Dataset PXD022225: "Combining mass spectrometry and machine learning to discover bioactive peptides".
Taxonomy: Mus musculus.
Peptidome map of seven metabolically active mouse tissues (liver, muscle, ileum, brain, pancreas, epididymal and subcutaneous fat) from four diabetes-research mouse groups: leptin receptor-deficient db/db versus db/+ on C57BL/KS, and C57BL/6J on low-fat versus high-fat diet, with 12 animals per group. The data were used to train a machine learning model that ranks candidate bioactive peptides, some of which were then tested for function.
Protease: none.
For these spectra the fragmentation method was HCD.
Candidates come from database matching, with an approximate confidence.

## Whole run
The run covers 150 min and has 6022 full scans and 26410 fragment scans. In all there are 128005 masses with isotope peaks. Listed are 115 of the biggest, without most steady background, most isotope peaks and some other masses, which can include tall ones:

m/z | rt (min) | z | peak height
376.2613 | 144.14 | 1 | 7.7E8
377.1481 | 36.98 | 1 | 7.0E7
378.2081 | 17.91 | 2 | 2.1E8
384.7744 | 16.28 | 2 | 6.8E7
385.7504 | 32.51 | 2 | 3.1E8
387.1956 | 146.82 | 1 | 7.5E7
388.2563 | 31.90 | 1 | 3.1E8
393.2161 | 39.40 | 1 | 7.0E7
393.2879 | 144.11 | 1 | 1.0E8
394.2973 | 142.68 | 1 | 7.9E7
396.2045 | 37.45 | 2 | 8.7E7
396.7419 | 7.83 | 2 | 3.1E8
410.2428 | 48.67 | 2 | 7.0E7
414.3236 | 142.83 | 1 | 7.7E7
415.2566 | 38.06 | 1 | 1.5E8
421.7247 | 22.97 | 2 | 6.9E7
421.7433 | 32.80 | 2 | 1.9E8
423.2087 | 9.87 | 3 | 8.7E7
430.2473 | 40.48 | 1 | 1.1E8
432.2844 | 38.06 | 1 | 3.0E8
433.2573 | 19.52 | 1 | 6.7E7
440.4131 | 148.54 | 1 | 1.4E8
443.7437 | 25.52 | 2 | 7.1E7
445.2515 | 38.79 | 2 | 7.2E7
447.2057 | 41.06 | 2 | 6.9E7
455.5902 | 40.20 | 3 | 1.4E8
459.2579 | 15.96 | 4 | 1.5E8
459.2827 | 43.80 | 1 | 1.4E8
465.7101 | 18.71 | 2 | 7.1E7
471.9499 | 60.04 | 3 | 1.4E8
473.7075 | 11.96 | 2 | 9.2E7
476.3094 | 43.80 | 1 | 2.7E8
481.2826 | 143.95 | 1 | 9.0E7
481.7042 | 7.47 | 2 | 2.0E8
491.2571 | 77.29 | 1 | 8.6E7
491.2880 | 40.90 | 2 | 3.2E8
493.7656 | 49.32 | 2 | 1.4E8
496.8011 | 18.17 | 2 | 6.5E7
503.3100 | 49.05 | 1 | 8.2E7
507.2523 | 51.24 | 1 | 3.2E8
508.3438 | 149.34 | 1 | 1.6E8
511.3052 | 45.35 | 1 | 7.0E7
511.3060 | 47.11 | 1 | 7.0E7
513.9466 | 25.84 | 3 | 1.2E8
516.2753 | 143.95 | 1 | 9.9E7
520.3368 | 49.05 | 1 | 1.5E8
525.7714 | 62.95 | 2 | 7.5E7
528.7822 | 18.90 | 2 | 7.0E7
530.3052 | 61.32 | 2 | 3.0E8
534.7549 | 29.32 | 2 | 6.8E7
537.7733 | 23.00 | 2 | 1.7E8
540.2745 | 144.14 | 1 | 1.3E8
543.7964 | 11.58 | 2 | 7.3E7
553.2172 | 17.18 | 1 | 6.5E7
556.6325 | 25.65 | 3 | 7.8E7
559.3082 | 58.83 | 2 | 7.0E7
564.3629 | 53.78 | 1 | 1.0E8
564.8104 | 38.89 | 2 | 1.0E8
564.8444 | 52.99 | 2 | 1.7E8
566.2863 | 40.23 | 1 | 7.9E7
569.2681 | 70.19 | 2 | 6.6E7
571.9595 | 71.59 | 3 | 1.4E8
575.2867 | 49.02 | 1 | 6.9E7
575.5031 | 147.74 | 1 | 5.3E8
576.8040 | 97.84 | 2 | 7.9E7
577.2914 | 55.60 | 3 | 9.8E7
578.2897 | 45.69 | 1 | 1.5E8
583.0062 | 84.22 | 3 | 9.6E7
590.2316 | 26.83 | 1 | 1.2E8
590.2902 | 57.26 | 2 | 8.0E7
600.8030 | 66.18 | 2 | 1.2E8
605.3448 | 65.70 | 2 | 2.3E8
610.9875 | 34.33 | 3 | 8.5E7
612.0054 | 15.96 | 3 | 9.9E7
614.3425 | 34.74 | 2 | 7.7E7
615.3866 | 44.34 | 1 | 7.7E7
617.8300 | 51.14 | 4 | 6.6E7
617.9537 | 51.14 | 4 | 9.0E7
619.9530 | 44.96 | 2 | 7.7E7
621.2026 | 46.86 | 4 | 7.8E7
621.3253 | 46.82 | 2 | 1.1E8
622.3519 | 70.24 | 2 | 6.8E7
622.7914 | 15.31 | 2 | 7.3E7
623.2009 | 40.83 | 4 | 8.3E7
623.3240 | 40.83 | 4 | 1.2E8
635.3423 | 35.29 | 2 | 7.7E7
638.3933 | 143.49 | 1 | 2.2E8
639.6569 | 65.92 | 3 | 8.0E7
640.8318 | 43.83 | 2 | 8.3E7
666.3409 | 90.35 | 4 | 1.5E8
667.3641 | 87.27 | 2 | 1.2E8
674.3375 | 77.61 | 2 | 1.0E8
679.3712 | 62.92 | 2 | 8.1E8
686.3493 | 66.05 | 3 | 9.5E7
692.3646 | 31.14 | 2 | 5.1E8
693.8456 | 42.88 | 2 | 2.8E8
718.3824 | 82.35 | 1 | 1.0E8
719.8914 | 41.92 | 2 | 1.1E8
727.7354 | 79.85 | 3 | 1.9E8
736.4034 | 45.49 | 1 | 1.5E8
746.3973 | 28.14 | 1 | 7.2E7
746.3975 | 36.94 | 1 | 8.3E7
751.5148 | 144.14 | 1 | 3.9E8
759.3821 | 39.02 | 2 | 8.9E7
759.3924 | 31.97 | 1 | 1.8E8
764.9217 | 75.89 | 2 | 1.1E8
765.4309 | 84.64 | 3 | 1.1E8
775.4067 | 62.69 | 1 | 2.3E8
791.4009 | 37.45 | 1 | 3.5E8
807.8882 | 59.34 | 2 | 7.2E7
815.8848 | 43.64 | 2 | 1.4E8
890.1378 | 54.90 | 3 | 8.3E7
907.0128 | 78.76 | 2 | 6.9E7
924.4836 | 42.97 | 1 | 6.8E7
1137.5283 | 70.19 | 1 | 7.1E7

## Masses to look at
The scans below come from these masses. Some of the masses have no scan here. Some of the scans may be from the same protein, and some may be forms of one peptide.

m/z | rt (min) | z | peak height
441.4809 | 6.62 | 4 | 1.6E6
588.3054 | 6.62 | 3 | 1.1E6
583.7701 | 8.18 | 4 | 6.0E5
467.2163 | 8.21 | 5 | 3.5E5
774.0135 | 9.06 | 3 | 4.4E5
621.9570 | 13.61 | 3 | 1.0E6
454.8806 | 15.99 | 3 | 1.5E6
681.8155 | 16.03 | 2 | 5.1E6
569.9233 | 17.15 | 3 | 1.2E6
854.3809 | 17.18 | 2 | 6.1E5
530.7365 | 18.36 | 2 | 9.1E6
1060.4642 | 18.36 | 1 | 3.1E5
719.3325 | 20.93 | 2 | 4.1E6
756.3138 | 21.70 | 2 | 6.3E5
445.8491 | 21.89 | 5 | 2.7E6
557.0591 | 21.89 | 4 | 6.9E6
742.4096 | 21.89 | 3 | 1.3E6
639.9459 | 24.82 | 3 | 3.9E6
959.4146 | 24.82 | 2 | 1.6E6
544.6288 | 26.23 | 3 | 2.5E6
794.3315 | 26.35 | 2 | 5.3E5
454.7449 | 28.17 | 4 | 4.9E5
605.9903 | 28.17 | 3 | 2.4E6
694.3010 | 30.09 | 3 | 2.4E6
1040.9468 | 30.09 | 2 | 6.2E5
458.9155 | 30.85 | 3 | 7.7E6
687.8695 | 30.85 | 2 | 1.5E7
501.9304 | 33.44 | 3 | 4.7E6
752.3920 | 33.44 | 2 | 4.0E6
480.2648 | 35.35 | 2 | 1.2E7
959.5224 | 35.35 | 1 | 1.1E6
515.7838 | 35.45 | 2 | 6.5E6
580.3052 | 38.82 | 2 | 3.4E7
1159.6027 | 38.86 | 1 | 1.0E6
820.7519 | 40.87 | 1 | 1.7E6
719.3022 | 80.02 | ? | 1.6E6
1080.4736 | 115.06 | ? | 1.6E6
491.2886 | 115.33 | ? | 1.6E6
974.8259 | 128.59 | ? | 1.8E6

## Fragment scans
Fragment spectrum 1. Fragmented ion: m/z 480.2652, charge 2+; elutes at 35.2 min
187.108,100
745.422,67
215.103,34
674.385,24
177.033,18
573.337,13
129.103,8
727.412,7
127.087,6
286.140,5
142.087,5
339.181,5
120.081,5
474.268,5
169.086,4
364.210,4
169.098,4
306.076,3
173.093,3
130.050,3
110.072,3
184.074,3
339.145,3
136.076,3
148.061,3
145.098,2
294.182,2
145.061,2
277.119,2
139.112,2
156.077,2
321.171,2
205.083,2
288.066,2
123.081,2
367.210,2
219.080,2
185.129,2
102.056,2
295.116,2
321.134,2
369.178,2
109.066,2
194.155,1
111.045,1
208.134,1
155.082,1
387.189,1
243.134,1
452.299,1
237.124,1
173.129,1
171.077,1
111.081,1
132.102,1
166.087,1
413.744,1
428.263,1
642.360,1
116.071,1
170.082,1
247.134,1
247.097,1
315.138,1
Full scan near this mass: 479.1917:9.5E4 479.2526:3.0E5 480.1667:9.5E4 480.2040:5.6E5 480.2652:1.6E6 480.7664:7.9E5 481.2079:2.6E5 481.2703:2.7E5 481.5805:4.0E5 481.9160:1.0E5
Best hit: DVATVRLGE
Certainty: 99%
Peak identities: 148.061 -> y1 | 205.083 -> y2 | 474.268 -> y4 | 573.337 -> y5 | 674.385 -> y6 | 745.422 -> y7 | 215.103 -> b2 | 286.140 -> b3 | 387.189 -> b4 | 642.360 -> b6 | 130.050 -> y1-H2O | 727.412 -> y7-H2O | 364.210 -> y7-H2O++ | 413.744 -> y8-H2O++ | 369.178 -> b4-H2O | 187.108 -> a2 | 145.098 -> int. AT-CO | 155.082 -> int. AT-H2O | 173.093 -> int. AT | 428.263 -> int. ATVR | 102.056 -> imm(E)

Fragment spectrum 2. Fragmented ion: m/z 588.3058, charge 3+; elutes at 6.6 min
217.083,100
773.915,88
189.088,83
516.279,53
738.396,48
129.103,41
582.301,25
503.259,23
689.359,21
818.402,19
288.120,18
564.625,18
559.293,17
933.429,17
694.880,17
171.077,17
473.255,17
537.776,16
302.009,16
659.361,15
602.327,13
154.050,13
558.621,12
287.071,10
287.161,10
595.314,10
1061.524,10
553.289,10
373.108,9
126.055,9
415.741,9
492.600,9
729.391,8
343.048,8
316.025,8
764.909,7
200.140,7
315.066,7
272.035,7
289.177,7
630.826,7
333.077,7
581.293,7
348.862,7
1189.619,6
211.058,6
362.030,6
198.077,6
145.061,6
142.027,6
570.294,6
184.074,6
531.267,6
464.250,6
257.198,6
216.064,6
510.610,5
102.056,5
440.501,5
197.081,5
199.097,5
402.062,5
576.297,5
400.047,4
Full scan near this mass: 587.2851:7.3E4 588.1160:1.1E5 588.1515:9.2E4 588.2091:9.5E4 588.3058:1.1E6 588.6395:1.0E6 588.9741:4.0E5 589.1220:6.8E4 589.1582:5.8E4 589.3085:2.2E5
Best hit: SEASAKKKDESVARADA
Certainty: 99%
Peak identities: 503.259 -> y5 | 602.327 -> y6 | 689.359 -> y7 | 818.402 -> y8 | 933.429 -> y9 | 1061.524 -> y10 | 531.267 -> y10++ | 1189.619 -> y11 | 595.314 -> y11++ | 659.361 -> y12++ | 694.880 -> y13++ | 738.396 -> y14++ | 492.600 -> y14+++ | 773.915 -> y15++ | 516.279 -> y15+++ | 559.293 -> y16+++ | 217.083 -> b2 | 288.120 -> b3 | 415.741 -> b8++ | 473.255 -> b9++ | 537.776 -> b10++ | 581.293 -> b11++ | 630.826 -> b12++ | 729.391 -> y14-H2O++ | 764.909 -> y15-H2O++ | 464.250 -> b9-H2O++ | 189.088 -> a2 | 582.301 -> precursor-H2O+++ | 200.140 -> int. AK | 257.198 -> int. KK | 102.056 -> imm(E)

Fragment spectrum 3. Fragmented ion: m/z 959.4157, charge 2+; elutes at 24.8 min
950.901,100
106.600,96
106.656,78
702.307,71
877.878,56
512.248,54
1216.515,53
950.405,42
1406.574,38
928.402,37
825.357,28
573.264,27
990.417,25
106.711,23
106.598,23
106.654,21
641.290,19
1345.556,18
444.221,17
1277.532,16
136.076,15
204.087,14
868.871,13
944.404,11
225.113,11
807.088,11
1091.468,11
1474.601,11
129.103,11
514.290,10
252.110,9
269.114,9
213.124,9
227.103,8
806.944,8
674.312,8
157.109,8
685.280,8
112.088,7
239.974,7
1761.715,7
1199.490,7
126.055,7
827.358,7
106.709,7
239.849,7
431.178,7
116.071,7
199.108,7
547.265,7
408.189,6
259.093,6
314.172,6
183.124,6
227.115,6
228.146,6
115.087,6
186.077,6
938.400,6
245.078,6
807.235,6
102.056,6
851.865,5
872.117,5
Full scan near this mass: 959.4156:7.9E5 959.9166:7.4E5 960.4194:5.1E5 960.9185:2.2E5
Best hit: RASEEEPEYGEESRSY
Certainty: 99%
Peak identities: 269.114 -> y2 | 512.248 -> y4 | 641.290 -> y5 | 827.358 -> y7 | 990.417 -> y8 | 1216.515 -> y10 | 1345.556 -> y11 | 1474.601 -> y12 | 1761.715 -> y15 | 228.146 -> b2 | 444.221 -> b4 | 573.264 -> b5 | 702.307 -> b6 | 928.402 -> b8 | 1091.468 -> b9 | 1277.532 -> b11 | 1406.574 -> b12 | 825.357 -> b14++ | 868.871 -> b15++ | 408.189 -> y3-NH3 | 1199.490 -> y10-NH3 | 685.280 -> b6-NH3 | 674.312 -> a6 | 950.405 -> precursor-H2O++ | 950.901 -> precursor-NH3++ | 199.108 -> int. EP-CO | 227.103 -> int. EP | 259.093 -> int. EE | 102.056 -> imm(E) | 112.088 -> imm(R-NH3) | 136.076 -> imm(Y)

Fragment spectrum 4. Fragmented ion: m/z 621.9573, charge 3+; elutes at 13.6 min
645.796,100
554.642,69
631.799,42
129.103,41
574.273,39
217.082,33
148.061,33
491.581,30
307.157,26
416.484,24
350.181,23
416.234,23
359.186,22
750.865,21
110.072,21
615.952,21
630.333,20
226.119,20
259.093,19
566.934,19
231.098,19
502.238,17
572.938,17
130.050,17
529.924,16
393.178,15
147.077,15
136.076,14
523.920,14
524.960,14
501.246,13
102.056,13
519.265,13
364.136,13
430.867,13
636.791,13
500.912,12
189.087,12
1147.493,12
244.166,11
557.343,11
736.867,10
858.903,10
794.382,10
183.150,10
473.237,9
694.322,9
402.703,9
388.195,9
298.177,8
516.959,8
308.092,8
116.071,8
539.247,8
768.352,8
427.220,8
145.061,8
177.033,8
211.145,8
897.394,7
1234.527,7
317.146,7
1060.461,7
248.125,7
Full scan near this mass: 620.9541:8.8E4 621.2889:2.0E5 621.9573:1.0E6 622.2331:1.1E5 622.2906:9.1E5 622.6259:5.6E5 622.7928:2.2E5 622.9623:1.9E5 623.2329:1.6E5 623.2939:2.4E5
Best hit: RSGSNKSSYEGHPLSEE
Certainty: 99%
Peak identities: 148.061 -> y1 | 364.136 -> y3 | 574.273 -> y5 | 768.352 -> y7 | 897.394 -> y8 | 1060.461 -> y9 | 1147.493 -> y10 | 1234.527 -> y11 | 388.195 -> b4 | 502.238 -> b5 | 630.333 -> b6 | 359.186 -> b7++ | 402.703 -> b8++ | 645.796 -> b12++ | 694.322 -> b13++ | 750.865 -> b14++ | 794.382 -> b15++ | 858.903 -> b16++ | 130.050 -> y1-H2O | 259.093 -> y2-H2O | 307.157 -> b6-NH3++ | 350.181 -> b7-H2O++ | 636.791 -> b12-H2O++ | 615.952 -> precursor-H2O+++ | 145.061 -> int. SG | 183.150 -> int. PL-CO | 189.087 -> int. SE-CO | 211.145 -> int. PL | 217.082 -> int. SE | 298.177 -> int. PLS | 427.220 -> int. PLSE | 102.056 -> imm(E) | 110.072 -> imm(H) | 136.076 -> imm(Y)

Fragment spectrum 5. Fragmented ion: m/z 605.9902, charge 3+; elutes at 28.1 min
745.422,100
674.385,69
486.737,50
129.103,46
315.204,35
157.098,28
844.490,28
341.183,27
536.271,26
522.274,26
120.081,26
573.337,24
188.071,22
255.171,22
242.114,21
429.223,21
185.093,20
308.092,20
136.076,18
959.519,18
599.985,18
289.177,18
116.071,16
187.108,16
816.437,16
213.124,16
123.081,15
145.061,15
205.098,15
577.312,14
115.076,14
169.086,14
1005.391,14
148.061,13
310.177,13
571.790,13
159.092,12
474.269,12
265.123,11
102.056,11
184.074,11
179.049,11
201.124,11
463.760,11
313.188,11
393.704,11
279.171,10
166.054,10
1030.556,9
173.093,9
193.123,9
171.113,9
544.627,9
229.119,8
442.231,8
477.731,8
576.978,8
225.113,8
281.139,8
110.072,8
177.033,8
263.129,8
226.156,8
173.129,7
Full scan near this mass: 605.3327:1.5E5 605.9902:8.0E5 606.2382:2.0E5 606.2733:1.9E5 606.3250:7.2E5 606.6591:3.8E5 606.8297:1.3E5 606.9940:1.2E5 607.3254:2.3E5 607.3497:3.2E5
Relative to scan 1, this peptide measures about 856.43 Da heavier. The peaks in common include scan 1's y1, y4, y5, y6 and y7.
Best hit: SPKESKEADVATVRLGE
Certainty: 99%
Peak identities: 148.061 -> y1 | 474.269 -> y4 | 573.337 -> y5 | 674.385 -> y6 | 745.422 -> y7 | 844.490 -> y8 | 959.519 -> y9 | 1030.556 -> y10 | 816.437 -> y15++ | 544.627 -> y15+++ | 576.978 -> y16+++ | 185.093 -> b2 | 313.188 -> b3 | 157.098 -> b3++ | 442.231 -> b4 | 393.704 -> b7++ | 429.223 -> b8++ | 486.737 -> b9++ | 536.271 -> b10++ | 571.790 -> b11++ | 477.731 -> b9-H2O++ | 599.985 -> precursor-H2O+++ | 171.113 -> int. VA | 173.093 -> int. AT | 173.129 -> int. TV-CO | 201.124 -> int. TV | 226.156 -> int. PK | 102.056 -> imm(E) | 577.312 -> y16+++ iso1

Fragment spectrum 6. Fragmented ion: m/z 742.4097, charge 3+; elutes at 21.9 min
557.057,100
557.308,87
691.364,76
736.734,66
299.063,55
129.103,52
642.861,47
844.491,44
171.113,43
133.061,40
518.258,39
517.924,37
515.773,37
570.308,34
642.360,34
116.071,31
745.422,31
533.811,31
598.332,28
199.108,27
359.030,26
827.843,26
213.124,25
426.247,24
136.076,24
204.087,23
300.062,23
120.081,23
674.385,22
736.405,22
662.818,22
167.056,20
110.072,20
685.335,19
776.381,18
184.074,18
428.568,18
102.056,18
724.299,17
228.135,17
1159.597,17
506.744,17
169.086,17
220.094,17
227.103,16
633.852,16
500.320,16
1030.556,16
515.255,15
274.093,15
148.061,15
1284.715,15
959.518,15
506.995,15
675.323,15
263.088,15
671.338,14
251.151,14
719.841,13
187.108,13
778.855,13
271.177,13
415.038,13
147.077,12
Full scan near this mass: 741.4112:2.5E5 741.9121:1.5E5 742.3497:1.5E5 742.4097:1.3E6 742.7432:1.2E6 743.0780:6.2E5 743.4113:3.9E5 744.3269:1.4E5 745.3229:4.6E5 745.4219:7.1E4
Relative to scan 5, the neutral mass is about 409.26 Da heavier. Recurring here: that scan's y1, y6, y7, y8, y9 and y10. Shifted by that mass, divided by the ion's charge: that scan's b7++ to 598.332 (b10++ here), b8++ to 633.852 (b11++ here), b9++ to 691.364 (b12++ here).
Best hit: RRPSPKESKEADVATVRLGE
Certainty: 90%
Peak identities: 148.061 -> y1 | 674.385 -> y6 | 745.422 -> y7 | 844.491 -> y8 | 959.518 -> y9 | 1030.556 -> y10 | 1159.597 -> y11 | 426.247 -> b7++ | 533.811 -> b9++ | 598.332 -> b10++ | 633.852 -> b11++ | 691.364 -> b12++ | 736.405 -> precursor-H2O+++ | 736.734 -> precursor-NH3+++ | 102.056 -> imm(E)

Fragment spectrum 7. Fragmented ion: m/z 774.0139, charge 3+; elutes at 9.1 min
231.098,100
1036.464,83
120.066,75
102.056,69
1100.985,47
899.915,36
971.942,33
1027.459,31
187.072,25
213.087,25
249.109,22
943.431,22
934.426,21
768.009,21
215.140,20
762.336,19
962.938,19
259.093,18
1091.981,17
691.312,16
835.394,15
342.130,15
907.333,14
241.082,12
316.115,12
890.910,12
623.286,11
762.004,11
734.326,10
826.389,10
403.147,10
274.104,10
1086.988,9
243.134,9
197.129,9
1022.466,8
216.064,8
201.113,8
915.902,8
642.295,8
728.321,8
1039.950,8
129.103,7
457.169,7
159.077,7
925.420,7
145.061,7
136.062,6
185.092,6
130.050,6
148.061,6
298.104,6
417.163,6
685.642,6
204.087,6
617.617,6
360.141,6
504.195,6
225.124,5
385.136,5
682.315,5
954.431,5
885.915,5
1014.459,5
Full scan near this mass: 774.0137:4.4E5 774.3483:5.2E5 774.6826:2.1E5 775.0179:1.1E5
Best hit: ELEEKTHSREQSSQESGEET
Certainty: 90%
Peak identities: 120.066 -> y1 | 249.109 -> y2 | 243.134 -> b2 | 835.394 -> b14++ | 899.915 -> b15++ | 943.431 -> b16++ | 971.942 -> b17++ | 1036.464 -> b18++ | 1100.985 -> b19++ | 231.098 -> y2-H2O | 360.141 -> y3-H2O | 417.163 -> y4-H2O | 504.195 -> y5-H2O | 1086.988 -> y19-H2O++ | 225.124 -> b2-H2O | 826.389 -> b14-H2O++ | 890.910 -> b15-H2O++ | 934.426 -> b16-H2O++ | 962.938 -> b17-H2O++ | 1027.459 -> b18-H2O++ | 1091.981 -> b19-H2O++ | 102.056 -> a1 | 215.140 -> a2 | 768.009 -> precursor-H2O+++ | 145.061 -> int. SG | 159.077 -> int. GE-CO | 187.072 -> int. GE | 241.082 -> int. EE-H2O | 259.093 -> int. EE | 274.104 -> int. ESG | 298.104 -> int. GEE-H2O | 316.115 -> int. GEE | 403.147 -> int. ESGE

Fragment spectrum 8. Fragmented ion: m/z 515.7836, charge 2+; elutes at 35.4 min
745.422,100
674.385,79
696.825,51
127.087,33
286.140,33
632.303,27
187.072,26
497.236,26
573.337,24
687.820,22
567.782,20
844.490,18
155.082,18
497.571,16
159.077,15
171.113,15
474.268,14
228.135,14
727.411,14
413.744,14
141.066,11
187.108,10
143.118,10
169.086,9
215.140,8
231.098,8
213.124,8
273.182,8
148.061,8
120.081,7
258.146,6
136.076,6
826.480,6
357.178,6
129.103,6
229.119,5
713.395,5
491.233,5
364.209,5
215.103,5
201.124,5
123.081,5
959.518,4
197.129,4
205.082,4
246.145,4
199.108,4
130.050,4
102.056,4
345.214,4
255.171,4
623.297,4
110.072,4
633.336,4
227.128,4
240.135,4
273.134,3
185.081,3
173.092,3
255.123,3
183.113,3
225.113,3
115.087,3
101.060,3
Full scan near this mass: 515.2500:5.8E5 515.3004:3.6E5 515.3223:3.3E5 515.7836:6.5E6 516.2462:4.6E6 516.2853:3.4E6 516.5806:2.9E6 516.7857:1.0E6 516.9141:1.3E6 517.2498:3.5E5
Compared with scan 1, the neutral mass is about 71.04 Da heavier. Recurring here: scan 1's y1, y2, y4, y5, y6 and y7. Shifted by that mass: scan 1's b2 to 286.140 (b3 here), b3 to 357.178 (b4 here), b6 to 713.395 (b7 here).
Best hit: ADVATVRLGE
Certainty: 99%
Peak identities: 148.061 -> y1 | 205.082 -> y2 | 474.268 -> y4 | 573.337 -> y5 | 674.385 -> y6 | 745.422 -> y7 | 844.490 -> y8 | 959.518 -> y9 | 187.072 -> b2 | 286.140 -> b3 | 357.178 -> b4 | 713.395 -> b7 | 826.480 -> b8 | 413.744 -> b8++ | 130.050 -> y1-H2O | 727.411 -> y7-H2O | 364.209 -> y7-H2O++ | 159.077 -> a2 | 258.146 -> a3 | 143.118 -> int. VA-CO | 155.082 -> int. AT-H2O | 171.113 -> int. VA | 173.092 -> int. AT | 183.113 -> int. TV-H2O | 187.108 -> int. DV-CO | 201.124 -> int. TV | 215.103 -> int. DV | 102.056 -> imm(E)

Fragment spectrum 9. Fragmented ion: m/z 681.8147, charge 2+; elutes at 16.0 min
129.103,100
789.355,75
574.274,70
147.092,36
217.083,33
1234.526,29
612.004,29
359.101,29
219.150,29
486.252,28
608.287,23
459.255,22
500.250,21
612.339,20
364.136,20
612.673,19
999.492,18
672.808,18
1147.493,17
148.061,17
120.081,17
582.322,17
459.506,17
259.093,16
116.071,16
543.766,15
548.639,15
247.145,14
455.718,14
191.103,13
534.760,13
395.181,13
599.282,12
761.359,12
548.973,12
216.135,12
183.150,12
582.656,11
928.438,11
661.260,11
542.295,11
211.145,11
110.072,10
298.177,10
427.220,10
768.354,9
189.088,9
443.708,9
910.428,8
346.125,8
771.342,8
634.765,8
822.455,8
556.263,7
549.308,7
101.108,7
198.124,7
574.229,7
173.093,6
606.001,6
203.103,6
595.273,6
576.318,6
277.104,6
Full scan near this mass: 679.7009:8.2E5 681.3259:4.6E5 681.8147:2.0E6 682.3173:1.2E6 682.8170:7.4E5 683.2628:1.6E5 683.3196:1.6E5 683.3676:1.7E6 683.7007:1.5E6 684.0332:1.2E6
Against scan 4, the neutral mass is about 501.24 Da lighter. The peaks in common include scan 4's y1, y3, y5, y7, y10 and y11. Moved by the same mass, divided by the ion's charge: that scan's b12++ to 395.181 (b7++ here), b13++ to 443.708 (b8++ here), b14++ to 500.250 (b9++ here), b15++ to 543.766 (b10++ here), b16++ to 608.287 (b11++ here).
Best hit: KSSYEGHPLSEE
Certainty: 99%
Peak identities: 148.061 -> y1 | 277.104 -> y2 | 364.136 -> y3 | 574.274 -> y5 | 768.354 -> y7 | 1147.493 -> y10 | 1234.526 -> y11 | 216.135 -> b2 | 595.273 -> b5 | 789.355 -> b7 | 395.181 -> b7++ | 443.708 -> b8++ | 999.492 -> b9 | 500.250 -> b9++ | 543.766 -> b10++ | 608.287 -> b11++ | 259.093 -> y2-H2O | 346.125 -> y3-H2O | 556.263 -> y5-H2O | 198.124 -> b2-H2O | 771.342 -> b7-H2O | 534.760 -> b10-H2O++ | 599.282 -> b11-H2O++ | 101.108 -> a1 | 761.359 -> a7 | 672.808 -> precursor-H2O++ | 183.150 -> int. PL-CO | 189.088 -> int. SE-CO | 211.145 -> int. PL | 217.083 -> int. SE | 298.177 -> int. PLS | 427.220 -> int. PLSE | 110.072 -> imm(H)

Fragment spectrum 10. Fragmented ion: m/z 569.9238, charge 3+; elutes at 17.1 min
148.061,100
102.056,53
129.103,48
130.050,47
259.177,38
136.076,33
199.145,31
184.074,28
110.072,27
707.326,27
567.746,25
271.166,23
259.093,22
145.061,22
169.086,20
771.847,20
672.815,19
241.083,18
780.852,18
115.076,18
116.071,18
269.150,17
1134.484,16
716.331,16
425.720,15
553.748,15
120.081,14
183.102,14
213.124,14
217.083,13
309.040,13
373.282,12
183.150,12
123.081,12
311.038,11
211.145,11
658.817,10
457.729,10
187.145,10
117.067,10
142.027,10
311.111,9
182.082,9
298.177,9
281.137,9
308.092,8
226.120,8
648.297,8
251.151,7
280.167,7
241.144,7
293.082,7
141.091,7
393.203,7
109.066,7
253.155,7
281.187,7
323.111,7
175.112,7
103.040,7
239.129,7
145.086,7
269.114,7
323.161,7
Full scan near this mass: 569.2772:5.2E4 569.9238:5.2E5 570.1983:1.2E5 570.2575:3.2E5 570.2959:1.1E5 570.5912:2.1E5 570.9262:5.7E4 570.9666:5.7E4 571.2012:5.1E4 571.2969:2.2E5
Compared with scan 4, the neutral mass is about 156.10 Da lighter. Shared peaks include that scan's y1. Shifted by that mass, divided by the ion's charge: that scan's b7++ to 281.137 (b6++ here), b12++ to 567.746 (b11++ here), b14++ to 672.815 (b13++ here), b15++ to 716.331 (b14++ here), b16++ to 780.852 (b15++ here).
Best hit: SGSNKSSYEGHPLSEE
Certainty: 90%
Peak identities: 148.061 -> y1 | 145.061 -> b2 | 281.137 -> b6++ | 648.297 -> b7 | 1134.484 -> b11 | 567.746 -> b11++ | 672.815 -> b13++ | 716.331 -> b14++ | 780.852 -> b15++ | 130.050 -> y1-H2O | 259.093 -> y2-H2O | 707.326 -> b14-H2O++ | 771.847 -> b15-H2O++ | 117.067 -> a2 | 280.167 -> int. PLS-H2O | 298.177 -> int. PLS | 102.056 -> imm(E) | 110.072 -> imm(H) | 136.076 -> imm(Y)

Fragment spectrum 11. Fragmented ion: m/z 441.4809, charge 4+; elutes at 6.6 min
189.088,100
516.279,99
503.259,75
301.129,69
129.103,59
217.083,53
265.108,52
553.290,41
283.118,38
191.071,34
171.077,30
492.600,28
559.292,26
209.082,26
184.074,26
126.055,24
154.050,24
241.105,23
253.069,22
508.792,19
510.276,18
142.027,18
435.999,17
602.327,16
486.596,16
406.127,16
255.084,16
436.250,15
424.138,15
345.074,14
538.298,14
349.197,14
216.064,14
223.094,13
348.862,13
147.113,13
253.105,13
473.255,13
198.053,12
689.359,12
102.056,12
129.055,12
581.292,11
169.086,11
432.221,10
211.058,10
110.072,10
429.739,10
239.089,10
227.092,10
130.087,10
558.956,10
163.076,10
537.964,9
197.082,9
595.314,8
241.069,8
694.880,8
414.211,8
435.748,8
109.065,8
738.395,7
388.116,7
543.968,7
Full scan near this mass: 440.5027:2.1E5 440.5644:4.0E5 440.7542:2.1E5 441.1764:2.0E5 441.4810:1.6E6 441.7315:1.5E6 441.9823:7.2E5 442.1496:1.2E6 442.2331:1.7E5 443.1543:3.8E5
Same neutral mass as scan 2, in a different charge state and at about the same time. Shared peaks include that scan's y6, y7, y11++, y13++, y14++, y14+++, y15+++ and y16+++.
Best hit: SEASAKKKDESVARADA
Certainty: 99%
Peak identities: 432.221 -> y4 | 503.259 -> y5 | 602.327 -> y6 | 689.359 -> y7 | 595.314 -> y11++ | 694.880 -> y13++ | 738.395 -> y14++ | 492.600 -> y14+++ | 516.279 -> y15+++ | 559.292 -> y16+++ | 217.083 -> b2 | 473.255 -> b9++ | 581.292 -> b11++ | 414.211 -> y4-H2O | 189.088 -> a2 | 102.056 -> imm(E)

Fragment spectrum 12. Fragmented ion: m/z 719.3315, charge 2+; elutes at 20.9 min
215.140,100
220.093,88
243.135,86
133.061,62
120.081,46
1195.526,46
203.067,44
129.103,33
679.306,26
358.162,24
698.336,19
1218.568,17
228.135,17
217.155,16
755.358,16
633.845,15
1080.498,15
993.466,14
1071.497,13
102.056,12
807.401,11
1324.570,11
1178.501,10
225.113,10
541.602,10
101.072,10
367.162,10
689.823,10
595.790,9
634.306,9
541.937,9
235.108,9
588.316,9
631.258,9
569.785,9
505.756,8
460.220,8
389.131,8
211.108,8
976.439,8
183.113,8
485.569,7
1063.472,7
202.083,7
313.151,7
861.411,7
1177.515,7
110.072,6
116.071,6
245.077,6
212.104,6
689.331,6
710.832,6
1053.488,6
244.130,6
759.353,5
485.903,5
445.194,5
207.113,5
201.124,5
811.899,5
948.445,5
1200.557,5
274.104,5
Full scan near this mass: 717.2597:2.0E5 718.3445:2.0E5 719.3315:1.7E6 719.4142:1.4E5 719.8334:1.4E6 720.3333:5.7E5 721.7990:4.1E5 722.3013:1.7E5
Best hit: IEDSGEKPNTFSN
Certainty: 99%
Peak identities: 133.061 -> y1 | 220.093 -> y2 | 367.162 -> y3 | 679.306 -> y6 | 807.401 -> y7 | 993.466 -> y9 | 1080.498 -> y10 | 1195.526 -> y11 | 1324.570 -> y12 | 243.135 -> b2 | 358.162 -> b3 | 445.194 -> b4 | 631.258 -> b6 | 759.353 -> b7 | 1071.497 -> b10 | 1218.568 -> b11 | 202.083 -> y2-H2O | 203.067 -> y2-NH3 | 976.439 -> y9-NH3 | 1063.472 -> y10-NH3 | 1177.515 -> y11-H2O | 1178.501 -> y11-NH3 | 1053.488 -> b10-H2O | 1200.557 -> b11-H2O | 215.140 -> a2 | 207.113 -> int. FS-CO | 212.104 -> int. PN | 235.108 -> int. FS | 245.077 -> int. ED | 274.104 -> int. SGE | 313.151 -> int. PNT | 389.131 -> int. EDSG | 460.220 -> int. PNTF | 102.056 -> imm(E) | 120.081 -> imm(F)

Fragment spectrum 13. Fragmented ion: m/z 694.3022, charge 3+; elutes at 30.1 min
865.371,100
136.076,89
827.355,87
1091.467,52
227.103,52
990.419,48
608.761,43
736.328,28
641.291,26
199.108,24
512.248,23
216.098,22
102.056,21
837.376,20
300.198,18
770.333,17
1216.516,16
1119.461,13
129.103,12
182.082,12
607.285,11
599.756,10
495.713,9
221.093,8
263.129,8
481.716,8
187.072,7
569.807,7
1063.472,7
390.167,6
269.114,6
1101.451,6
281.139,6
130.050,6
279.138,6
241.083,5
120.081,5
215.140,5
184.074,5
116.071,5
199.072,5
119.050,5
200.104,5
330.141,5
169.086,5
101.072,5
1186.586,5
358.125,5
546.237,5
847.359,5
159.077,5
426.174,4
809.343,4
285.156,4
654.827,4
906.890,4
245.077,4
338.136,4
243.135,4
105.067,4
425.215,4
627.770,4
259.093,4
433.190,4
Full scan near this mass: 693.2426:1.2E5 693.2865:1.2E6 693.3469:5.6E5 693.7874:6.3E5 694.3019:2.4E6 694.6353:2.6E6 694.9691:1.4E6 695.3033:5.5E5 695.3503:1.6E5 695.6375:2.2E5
Against scan 3, this peptide measures about 163.07 Da heavier. Recurring here: scan 3's y2, y4, y5, y7, y8 and y10. Moved by the same mass, divided by the ion's charge: scan 3's b4 to 607.285 (b5 here), b5 to 736.328 (b6 here), b6 to 865.371 (b7 here), b8 to 1091.467 (b9 here), b14++ to 906.890 (b15++ here).
Best hit: YRASEEEPEYGEESRSY
Certainty: 99%
Peak identities: 182.082 -> y1 | 269.114 -> y2 | 425.215 -> y3 | 512.248 -> y4 | 641.291 -> y5 | 770.333 -> y6 | 827.355 -> y7 | 990.419 -> y8 | 495.713 -> y8++ | 1119.461 -> y9 | 1216.516 -> y10 | 608.761 -> y10++ | 607.285 -> b5 | 736.328 -> b6 | 865.371 -> b7 | 433.190 -> b7++ | 481.716 -> b8++ | 1091.467 -> b9 | 546.237 -> b9++ | 627.770 -> b10++ | 906.890 -> b15++ | 809.343 -> y7-H2O | 1101.451 -> y9-H2O | 599.756 -> y10-H2O++ | 847.359 -> b7-H2O | 837.376 -> a7 | 1063.472 -> a9 | 159.077 -> int. AS | 187.072 -> int. GE | 199.108 -> int. EP-CO | 221.093 -> int. YG | 227.103 -> int. EP | 241.083 -> int. EE-H2O | 259.093 -> int. EE | 390.167 -> int. PEY | 102.056 -> imm(E) | 136.076 -> imm(Y)

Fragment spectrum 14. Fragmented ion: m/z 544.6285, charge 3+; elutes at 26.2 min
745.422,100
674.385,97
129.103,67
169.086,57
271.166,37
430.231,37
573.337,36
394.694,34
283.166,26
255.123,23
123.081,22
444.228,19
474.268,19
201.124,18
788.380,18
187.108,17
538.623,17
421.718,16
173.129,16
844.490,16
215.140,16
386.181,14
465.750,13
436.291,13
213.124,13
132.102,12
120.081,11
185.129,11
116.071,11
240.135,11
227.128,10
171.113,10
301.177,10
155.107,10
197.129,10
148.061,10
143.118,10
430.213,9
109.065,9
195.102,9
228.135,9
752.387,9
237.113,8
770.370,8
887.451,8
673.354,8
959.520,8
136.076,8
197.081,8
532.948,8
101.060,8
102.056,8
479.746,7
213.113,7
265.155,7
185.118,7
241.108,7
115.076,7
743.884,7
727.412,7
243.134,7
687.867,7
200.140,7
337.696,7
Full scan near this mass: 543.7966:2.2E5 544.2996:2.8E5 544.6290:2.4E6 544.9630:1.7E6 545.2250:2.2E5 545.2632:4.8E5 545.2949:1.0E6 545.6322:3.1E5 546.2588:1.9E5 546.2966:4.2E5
Compared with scan 5, this peptide measures about 184.09 Da lighter. Recurring here: that scan's y1, y4, y5, y6, y7, y8 and y9. Shifted by that mass, divided by the ion's charge: scan 5's b9++ to 394.694 (b7++ here), b10++ to 444.228 (b8++ here), b11++ to 479.746 (b9++ here).
Best hit: KESKEADVATVRLGE
Certainty: 99%
Peak identities: 148.061 -> y1 | 474.268 -> y4 | 573.337 -> y5 | 674.385 -> y6 | 337.696 -> y6++ | 745.422 -> y7 | 844.490 -> y8 | 959.520 -> y9 | 687.867 -> y13++ | 752.387 -> y14++ | 673.354 -> b6 | 788.380 -> b7 | 394.694 -> b7++ | 887.451 -> b8 | 444.228 -> b8++ | 479.746 -> b9++ | 727.412 -> y7-H2O | 240.135 -> b2-H2O | 228.135 -> b4-H2O++ | 770.370 -> b7-H2O | 386.181 -> b7-NH3++ | 538.623 -> precursor-H2O+++ | 143.118 -> int. VA-CO | 171.113 -> int. VA | 173.129 -> int. TV-CO | 201.124 -> int. TV | 102.056 -> imm(E)

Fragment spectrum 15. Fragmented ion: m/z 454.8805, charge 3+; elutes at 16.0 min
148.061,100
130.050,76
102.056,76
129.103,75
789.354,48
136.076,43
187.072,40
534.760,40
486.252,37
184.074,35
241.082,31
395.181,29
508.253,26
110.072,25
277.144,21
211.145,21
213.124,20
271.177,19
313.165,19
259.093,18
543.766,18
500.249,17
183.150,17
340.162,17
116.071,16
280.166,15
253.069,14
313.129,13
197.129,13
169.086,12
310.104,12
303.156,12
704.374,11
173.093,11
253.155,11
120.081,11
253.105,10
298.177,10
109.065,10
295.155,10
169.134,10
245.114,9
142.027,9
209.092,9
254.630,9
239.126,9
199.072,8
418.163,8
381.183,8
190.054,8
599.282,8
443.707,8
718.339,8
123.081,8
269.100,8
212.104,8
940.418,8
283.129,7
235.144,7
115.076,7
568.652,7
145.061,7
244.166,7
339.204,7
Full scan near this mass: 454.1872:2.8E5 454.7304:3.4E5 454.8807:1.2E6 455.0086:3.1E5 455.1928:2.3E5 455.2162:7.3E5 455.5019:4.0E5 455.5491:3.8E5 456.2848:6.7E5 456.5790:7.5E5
Same neutral mass as scan 9, at another charge and at about the same time. The peaks in common include that scan's b7, b7++, b8++, b9++, b10++ and y1.
Best hit: KSSYEGHPLSEE
Certainty: 90%
Peak identities: 148.061 -> y1 | 789.354 -> b7 | 395.181 -> b7++ | 443.707 -> b8++ | 500.249 -> b9++ | 543.766 -> b10++ | 130.050 -> y1-H2O | 259.093 -> y2-H2O | 534.760 -> b10-H2O++ | 599.282 -> b11-H2O++ | 280.166 -> int. PLS-H2O | 298.177 -> int. PLS | 102.056 -> imm(E) | 110.072 -> imm(H) | 136.076 -> imm(Y)

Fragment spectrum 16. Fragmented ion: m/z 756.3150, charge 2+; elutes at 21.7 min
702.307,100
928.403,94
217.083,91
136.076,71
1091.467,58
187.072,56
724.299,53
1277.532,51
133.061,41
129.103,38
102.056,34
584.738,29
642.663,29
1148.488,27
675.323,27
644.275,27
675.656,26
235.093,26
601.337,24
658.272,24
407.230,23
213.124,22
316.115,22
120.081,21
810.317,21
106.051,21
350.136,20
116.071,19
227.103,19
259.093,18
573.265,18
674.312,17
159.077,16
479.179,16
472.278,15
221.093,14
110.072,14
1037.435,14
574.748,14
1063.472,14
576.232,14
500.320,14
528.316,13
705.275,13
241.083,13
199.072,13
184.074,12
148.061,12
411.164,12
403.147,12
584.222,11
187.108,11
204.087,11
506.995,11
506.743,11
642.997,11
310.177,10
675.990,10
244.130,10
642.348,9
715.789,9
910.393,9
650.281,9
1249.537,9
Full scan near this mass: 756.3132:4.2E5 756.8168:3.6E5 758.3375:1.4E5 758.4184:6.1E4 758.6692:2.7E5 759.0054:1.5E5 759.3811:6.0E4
Compared with scan 3, the neutral mass is about 406.20 Da lighter. Shared peaks include scan 3's b5, b6, b8, b9 and b11. Shifted by that mass: that scan's y4 to 106.051 (y1 here), y5 to 235.093 (y2 here), y8 to 584.222 (y5 here), y10 to 810.317 (y7 here).
Best hit: RASEEEPEYGEES
Certainty: 99%
Peak identities: 106.051 -> y1 | 235.093 -> y2 | 584.222 -> y5 | 810.317 -> y7 | 573.265 -> b5 | 702.307 -> b6 | 928.403 -> b8 | 1091.467 -> b9 | 1148.488 -> b10 | 574.748 -> b10++ | 1277.532 -> b11 | 217.083 -> y2-H2O | 403.147 -> y4-H2O | 910.393 -> b8-H2O | 674.312 -> a6 | 1063.472 -> a9 | 1249.537 -> a11 | 159.077 -> int. AS | 187.072 -> int. GE | 221.093 -> int. YG | 227.103 -> int. EP | 241.083 -> int. EE-H2O | 259.093 -> int. EE | 316.115 -> int. GEE | 350.136 -> int. EYG | 479.179 -> int. EYGE | 576.232 -> int. PEYGE | 705.275 -> int. PEYGEE | 102.056 -> imm(E) | 136.076 -> imm(Y)

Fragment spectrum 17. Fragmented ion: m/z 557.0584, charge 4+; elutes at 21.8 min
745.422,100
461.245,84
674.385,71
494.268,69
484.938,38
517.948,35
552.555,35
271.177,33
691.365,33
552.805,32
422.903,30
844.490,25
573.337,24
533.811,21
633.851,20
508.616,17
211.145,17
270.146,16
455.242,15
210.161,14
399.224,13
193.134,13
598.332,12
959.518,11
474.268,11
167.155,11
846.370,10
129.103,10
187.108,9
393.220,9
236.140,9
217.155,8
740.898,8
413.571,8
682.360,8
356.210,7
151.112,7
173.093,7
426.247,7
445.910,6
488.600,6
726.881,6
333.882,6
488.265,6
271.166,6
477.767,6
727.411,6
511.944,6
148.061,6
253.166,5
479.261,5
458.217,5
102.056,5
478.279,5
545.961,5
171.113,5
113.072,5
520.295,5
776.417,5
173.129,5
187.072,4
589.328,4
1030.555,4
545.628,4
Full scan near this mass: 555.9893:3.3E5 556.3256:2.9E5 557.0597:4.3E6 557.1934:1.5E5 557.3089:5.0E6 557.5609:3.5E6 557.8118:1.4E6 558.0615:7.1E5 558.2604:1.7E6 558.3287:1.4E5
The same neutral mass as scan 6, in a different charge state and at about the same time. Recurring here: scan 6's b11++, b12++, y1, y6, y7, y8, y9 and y10.
Best hit: RRPSPKESKEADVATVRLGE
Certainty: 99%
Peak identities: 148.061 -> y1 | 474.268 -> y4 | 573.337 -> y5 | 674.385 -> y6 | 745.422 -> y7 | 844.490 -> y8 | 959.518 -> y9 | 1030.555 -> y10 | 426.247 -> b7++ | 533.811 -> b9++ | 356.210 -> b9+++ | 598.332 -> b10++ | 399.224 -> b10+++ | 633.851 -> b11++ | 422.903 -> b11+++ | 691.365 -> b12++ | 461.245 -> b12+++ | 740.898 -> b13++ | 494.268 -> b13+++ | 776.417 -> b14++ | 517.948 -> b14+++ | 187.072 -> y2-H2O | 727.411 -> y7-H2O | 589.328 -> b10-H2O++ | 682.360 -> b12-H2O++ | 552.555 -> precursor-H2O++++ | 552.805 -> precursor-NH3++++ | 171.113 -> int. VA | 173.093 -> int. AT | 102.056 -> imm(E)

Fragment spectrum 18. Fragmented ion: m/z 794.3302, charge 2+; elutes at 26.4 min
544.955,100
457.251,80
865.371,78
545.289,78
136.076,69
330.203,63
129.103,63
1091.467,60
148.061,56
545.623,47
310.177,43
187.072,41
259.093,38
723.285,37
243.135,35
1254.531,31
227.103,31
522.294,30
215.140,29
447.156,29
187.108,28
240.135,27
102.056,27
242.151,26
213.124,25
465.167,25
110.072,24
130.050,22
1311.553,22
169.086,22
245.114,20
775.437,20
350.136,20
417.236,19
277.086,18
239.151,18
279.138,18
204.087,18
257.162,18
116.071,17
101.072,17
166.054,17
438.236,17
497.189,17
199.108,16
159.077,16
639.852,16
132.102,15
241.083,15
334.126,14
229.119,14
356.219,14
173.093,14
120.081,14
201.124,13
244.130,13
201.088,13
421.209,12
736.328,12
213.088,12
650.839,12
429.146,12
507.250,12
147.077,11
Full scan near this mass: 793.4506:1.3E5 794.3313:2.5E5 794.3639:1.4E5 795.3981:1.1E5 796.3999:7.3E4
Against scan 13, this peptide measures about 493.24 Da lighter. Shared peaks include that scan's b6, b7 and b9. Shifted by that mass: scan 13's y7 to 334.126 (y3 here), y8 to 497.189 (y4 here), y10 to 723.285 (y6 here).
Best hit: YRASEEEPEYGEE
Certainty: 98%
Peak identities: 148.061 -> y1 | 334.126 -> y3 | 497.189 -> y4 | 723.285 -> y6 | 736.328 -> b6 | 865.371 -> b7 | 1091.467 -> b9 | 1254.531 -> b10 | 1311.553 -> b11 | 130.050 -> y1-H2O | 259.093 -> y2-H2O | 350.136 -> int. EYG | 102.056 -> imm(E) | 136.076 -> imm(Y)

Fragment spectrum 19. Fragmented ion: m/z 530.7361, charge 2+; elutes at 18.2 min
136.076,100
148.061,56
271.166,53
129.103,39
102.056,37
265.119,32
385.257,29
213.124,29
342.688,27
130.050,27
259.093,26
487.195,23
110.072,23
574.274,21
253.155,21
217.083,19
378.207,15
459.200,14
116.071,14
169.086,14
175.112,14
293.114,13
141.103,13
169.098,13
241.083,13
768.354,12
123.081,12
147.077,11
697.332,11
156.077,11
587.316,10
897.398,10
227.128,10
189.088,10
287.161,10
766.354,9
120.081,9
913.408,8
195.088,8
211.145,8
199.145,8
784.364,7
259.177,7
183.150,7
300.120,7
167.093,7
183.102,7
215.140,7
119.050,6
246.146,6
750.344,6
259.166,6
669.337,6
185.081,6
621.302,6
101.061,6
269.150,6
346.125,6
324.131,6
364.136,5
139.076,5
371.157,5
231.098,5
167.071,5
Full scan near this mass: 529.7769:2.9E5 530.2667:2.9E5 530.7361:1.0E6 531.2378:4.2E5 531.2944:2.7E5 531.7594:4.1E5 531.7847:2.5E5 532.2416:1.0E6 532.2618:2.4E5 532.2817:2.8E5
Compared with scan 9, this peptide measures about 302.16 Da lighter. The peaks in common include that scan's y1, y3, y5 and y7. Shifted by that mass: scan 9's b5 to 293.114 (b2 here), b7 to 487.195 (b4 here), b9 to 697.332 (b6 here).
Best hit: YEGHPLSEE
Certainty: 99%
Peak identities: 148.061 -> y1 | 364.136 -> y3 | 574.274 -> y5 | 768.354 -> y7 | 897.398 -> y8 | 293.114 -> b2 | 487.195 -> b4 | 697.332 -> b6 | 784.364 -> b7 | 913.408 -> b8 | 130.050 -> y1-H2O | 259.093 -> y2-H2O | 346.125 -> y3-H2O | 750.344 -> y7-H2O | 766.354 -> b7-H2O | 265.119 -> a2 | 459.200 -> a4 | 669.337 -> a6 | 167.093 -> int. GH-CO | 183.150 -> int. PL-CO | 189.088 -> int. SE-CO | 195.088 -> int. GH | 211.145 -> int. PL | 217.083 -> int. SE | 324.131 -> int. EGH | 102.056 -> imm(E) | 110.072 -> imm(H) | 136.076 -> imm(Y)

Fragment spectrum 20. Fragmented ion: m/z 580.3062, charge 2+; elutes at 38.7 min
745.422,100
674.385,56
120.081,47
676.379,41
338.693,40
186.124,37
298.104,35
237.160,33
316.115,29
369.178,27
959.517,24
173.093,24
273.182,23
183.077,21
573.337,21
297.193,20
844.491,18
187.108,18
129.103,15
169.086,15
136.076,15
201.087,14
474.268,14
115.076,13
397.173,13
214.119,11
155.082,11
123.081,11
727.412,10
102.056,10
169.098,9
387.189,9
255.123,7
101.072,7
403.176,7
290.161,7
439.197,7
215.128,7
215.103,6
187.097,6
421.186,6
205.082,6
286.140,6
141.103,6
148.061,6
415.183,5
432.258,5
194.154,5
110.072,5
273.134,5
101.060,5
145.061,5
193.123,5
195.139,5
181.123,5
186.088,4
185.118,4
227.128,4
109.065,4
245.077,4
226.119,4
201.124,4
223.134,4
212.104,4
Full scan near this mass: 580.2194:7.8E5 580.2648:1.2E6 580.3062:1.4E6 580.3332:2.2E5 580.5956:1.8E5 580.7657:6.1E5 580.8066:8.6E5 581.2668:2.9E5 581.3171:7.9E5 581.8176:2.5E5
Against scan 8, the neutral mass is about 129.05 Da heavier. The peaks in common include scan 8's y1, y2, y4, y5, y6, y7, y8 and y9. Shifted by that mass: that scan's b2 to 316.115 (b3 here), b3 to 415.183 (b4 here).
Best hit: EADVATVRLGE
Certainty: 99%
Peak identities: 148.061 -> y1 | 205.082 -> y2 | 474.268 -> y4 | 573.337 -> y5 | 674.385 -> y6 | 745.422 -> y7 | 844.491 -> y8 | 959.517 -> y9 | 201.087 -> b2 | 316.115 -> b3 | 415.183 -> b4 | 727.412 -> y7-H2O | 183.077 -> b2-H2O | 298.104 -> b3-H2O | 397.173 -> b4-H2O | 102.056 -> a1 | 173.093 -> a2 | 387.189 -> a4 | 187.108 -> int. DV-CO | 201.124 -> int. TV | 215.103 -> int. DV | 286.140 -> int. ADV

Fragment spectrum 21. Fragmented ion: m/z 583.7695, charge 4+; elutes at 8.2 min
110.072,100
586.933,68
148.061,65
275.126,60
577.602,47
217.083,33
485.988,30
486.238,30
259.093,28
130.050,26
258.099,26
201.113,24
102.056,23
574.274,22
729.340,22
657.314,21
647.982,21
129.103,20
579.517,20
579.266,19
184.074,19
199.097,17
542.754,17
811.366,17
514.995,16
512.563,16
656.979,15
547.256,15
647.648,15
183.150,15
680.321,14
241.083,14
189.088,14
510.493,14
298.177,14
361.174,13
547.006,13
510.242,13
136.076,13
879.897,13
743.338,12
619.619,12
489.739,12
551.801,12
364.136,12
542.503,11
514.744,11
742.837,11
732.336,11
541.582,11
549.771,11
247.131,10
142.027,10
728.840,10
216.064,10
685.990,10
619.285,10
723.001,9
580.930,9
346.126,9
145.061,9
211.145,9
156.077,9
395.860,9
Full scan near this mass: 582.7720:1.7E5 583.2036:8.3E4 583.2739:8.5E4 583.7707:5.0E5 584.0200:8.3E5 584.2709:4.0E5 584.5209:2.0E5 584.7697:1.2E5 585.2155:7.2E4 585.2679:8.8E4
Compared with scan 4, the neutral mass is about 468.20 Da heavier. Recurring here: scan 4's y1, y3 and y5. Shifted by that mass, divided by the ion's charge: scan 4's b12++ to 879.897 (b16++ here).
Best hit: HHHGRSGSNKSSYEGHPLSEE
Certainty: 99%
Peak identities: 148.061 -> y1 | 364.136 -> y3 | 574.274 -> y5 | 732.336 -> y20+++ | 275.126 -> b2 | 549.771 -> b10++ | 395.860 -> b11+++ | 811.366 -> b15++ | 879.897 -> b16++ | 586.933 -> b16+++ | 619.285 -> b17+++ | 656.979 -> b18+++ | 685.990 -> b19+++ | 130.050 -> y1-H2O | 259.093 -> y2-H2O | 346.126 -> y3-H2O | 247.131 -> a2 | 579.266 -> precursor-H2O++++ | 579.517 -> precursor-NH3++++ | 145.061 -> int. SG | 183.150 -> int. PL-CO | 189.088 -> int. SE-CO | 211.145 -> int. PL | 217.083 -> int. SE | 298.177 -> int. PLS | 102.056 -> imm(E) | 110.072 -> imm(H) | 136.076 -> imm(Y) | 619.619 -> b17+++ iso1 | 657.314 -> b18+++ iso1

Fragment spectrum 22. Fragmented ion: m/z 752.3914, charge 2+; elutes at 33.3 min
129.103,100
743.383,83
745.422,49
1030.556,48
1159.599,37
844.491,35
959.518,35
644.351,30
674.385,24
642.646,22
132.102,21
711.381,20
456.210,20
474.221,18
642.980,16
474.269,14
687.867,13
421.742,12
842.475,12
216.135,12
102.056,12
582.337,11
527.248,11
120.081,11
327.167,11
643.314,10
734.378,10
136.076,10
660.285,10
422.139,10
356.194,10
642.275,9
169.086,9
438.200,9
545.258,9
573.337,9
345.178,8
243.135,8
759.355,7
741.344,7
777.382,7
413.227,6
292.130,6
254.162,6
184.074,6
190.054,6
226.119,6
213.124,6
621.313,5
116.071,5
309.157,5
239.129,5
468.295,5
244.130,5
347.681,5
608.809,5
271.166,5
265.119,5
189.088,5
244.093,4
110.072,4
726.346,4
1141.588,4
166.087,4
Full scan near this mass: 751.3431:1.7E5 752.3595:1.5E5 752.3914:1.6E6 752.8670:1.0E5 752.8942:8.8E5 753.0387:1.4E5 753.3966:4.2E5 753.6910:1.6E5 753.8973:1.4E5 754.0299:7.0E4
Relative to scan 14, the neutral mass is about 128.10 Da lighter. The peaks in common include scan 14's y4, y5, y6, y7, y8, y9 and y13++. Moved by the same mass: that scan's b6 to 545.258 (b5 here), b7 to 660.285 (b6 here), b8 to 759.355 (b7 here).
Best hit: ESKEADVATVRLGE
Certainty: 99%
Peak identities: 474.269 -> y4 | 573.337 -> y5 | 674.385 -> y6 | 745.422 -> y7 | 844.491 -> y8 | 959.518 -> y9 | 1030.556 -> y10 | 1159.599 -> y11 | 644.351 -> y12++ | 687.867 -> y13++ | 345.178 -> b3 | 474.221 -> b4 | 545.258 -> b5 | 660.285 -> b6 | 759.355 -> b7 | 1141.588 -> y11-H2O | 327.167 -> b3-H2O | 456.210 -> b4-H2O | 527.248 -> b5-H2O | 642.275 -> b6-H2O | 741.344 -> b7-H2O | 102.056 -> a1 | 189.088 -> a2 | 743.383 -> precursor-H2O++ | 216.135 -> int. SK

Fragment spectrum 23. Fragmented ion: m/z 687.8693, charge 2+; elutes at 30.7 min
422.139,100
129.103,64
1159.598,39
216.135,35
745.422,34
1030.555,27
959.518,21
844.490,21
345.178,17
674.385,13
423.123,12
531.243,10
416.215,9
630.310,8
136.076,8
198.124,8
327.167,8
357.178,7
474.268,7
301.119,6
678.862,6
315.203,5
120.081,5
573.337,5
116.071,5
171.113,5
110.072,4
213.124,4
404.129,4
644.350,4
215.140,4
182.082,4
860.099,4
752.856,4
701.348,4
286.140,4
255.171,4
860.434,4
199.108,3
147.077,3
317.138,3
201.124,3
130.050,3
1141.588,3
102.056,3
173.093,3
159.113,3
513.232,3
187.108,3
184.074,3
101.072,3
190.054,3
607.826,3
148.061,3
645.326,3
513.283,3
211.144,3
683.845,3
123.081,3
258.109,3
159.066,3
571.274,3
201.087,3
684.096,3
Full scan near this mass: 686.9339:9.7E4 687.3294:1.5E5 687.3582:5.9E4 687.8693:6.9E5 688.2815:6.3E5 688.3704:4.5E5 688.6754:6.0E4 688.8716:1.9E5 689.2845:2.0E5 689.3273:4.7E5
Against scan 22, this peptide measures about 129.04 Da lighter. Shared peaks include that scan's y5, y6, y7, y8, y9, y10, y11 and y12++. Shifted by that mass: scan 22's b3 to 216.135 (b2 here), b4 to 345.178 (b3 here), b5 to 416.215 (b4 here), b6 to 531.243 (b5 here), b7 to 630.310 (b6 here).
Best hit: SKEADVATVRLGE
Certainty: 99%
Peak identities: 148.061 -> y1 | 474.268 -> y4 | 573.337 -> y5 | 674.385 -> y6 | 745.422 -> y7 | 844.490 -> y8 | 959.518 -> y9 | 1030.555 -> y10 | 1159.598 -> y11 | 644.350 -> y12++ | 216.135 -> b2 | 345.178 -> b3 | 416.215 -> b4 | 531.243 -> b5 | 630.310 -> b6 | 701.348 -> b7 | 130.050 -> y1-H2O | 1141.588 -> y11-H2O | 198.124 -> b2-H2O | 199.108 -> b2-NH3 | 327.167 -> b3-H2O | 513.232 -> b5-H2O | 678.862 -> precursor-H2O++ | 171.113 -> int. VA | 173.093 -> int. AT | 201.087 -> int. EA | 201.124 -> int. TV | 286.140 -> int. ADV | 357.178 -> int. ADVA | 102.056 -> imm(E)

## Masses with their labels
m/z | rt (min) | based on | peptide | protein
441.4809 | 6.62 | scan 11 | SEASAKKKDESVARADA | Chgb
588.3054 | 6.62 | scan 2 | SEASAKKKDESVARADA | Chgb
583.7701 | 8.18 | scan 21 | HHHGRSGSNKSSYEGHPLSEE | Chgb
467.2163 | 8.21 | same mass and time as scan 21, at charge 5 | HHHGRSGSNKSSYEGHPLSEE | Chgb
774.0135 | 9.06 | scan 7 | ELEEKTHSREQSSQESGEET | Chgb
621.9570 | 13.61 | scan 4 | RSGSNKSSYEGHPLSEE | Chgb
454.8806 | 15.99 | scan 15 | KSSYEGHPLSEE | Chgb
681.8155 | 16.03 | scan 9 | KSSYEGHPLSEE | Chgb
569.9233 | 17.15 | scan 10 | SGSNKSSYEGHPLSEE | Chgb
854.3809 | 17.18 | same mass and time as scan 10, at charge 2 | SGSNKSSYEGHPLSEE | Chgb
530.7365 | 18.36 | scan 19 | YEGHPLSEE | Chgb
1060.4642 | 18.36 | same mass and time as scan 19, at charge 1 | YEGHPLSEE | Chgb
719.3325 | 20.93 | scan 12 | IEDSGEKPNTFSN | Chgb
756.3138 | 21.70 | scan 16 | RASEEEPEYGEES | Chgb
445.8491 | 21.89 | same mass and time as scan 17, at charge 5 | RRPSPKESKEADVATVRLGE | Chgb
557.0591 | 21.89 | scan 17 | RRPSPKESKEADVATVRLGE | Chgb
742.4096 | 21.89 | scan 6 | RRPSPKESKEADVATVRLGE | Chgb
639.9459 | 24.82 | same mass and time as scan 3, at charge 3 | RASEEEPEYGEESRSY | Chgb
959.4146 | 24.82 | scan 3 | RASEEEPEYGEESRSY | Chgb
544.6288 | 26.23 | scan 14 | KESKEADVATVRLGE | Chgb
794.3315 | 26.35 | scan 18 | YRASEEEPEYGEE | Chgb
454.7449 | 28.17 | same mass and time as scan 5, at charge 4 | SPKESKEADVATVRLGE | Chgb
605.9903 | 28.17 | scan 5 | SPKESKEADVATVRLGE | Chgb
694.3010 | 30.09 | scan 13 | YRASEEEPEYGEESRSY | Chgb
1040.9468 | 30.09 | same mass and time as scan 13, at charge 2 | YRASEEEPEYGEESRSY | Chgb
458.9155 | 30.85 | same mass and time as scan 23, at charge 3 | SKEADVATVRLGE | Chgb
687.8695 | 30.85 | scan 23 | SKEADVATVRLGE | Chgb
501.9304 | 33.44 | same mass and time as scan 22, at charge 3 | ESKEADVATVRLGE | Chgb
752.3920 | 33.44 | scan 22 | ESKEADVATVRLGE | Chgb
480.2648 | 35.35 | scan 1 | DVATVRLGE | Chgb
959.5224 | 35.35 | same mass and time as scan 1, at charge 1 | DVATVRLGE | Chgb
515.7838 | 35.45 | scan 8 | ADVATVRLGE | Chgb
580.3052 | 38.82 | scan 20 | EADVATVRLGE | Chgb
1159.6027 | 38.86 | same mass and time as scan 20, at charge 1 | EADVATVRLGE | Chgb
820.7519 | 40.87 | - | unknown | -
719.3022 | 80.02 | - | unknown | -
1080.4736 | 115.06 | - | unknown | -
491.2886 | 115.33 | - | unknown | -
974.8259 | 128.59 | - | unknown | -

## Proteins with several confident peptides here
- Scans 1, 2, 3, 4, 5, 6, 7, 8, 9, 10, 11, 12, 13, 14, 15, 16, 17, 18, 19, 20, 21, 22 and 23: 20 peptides of Secretogranin-1 (Chgb, P16014). These scans cover residues 187-199, 202-218, 222-241, 290-330 and 339-355 of its 677 residues.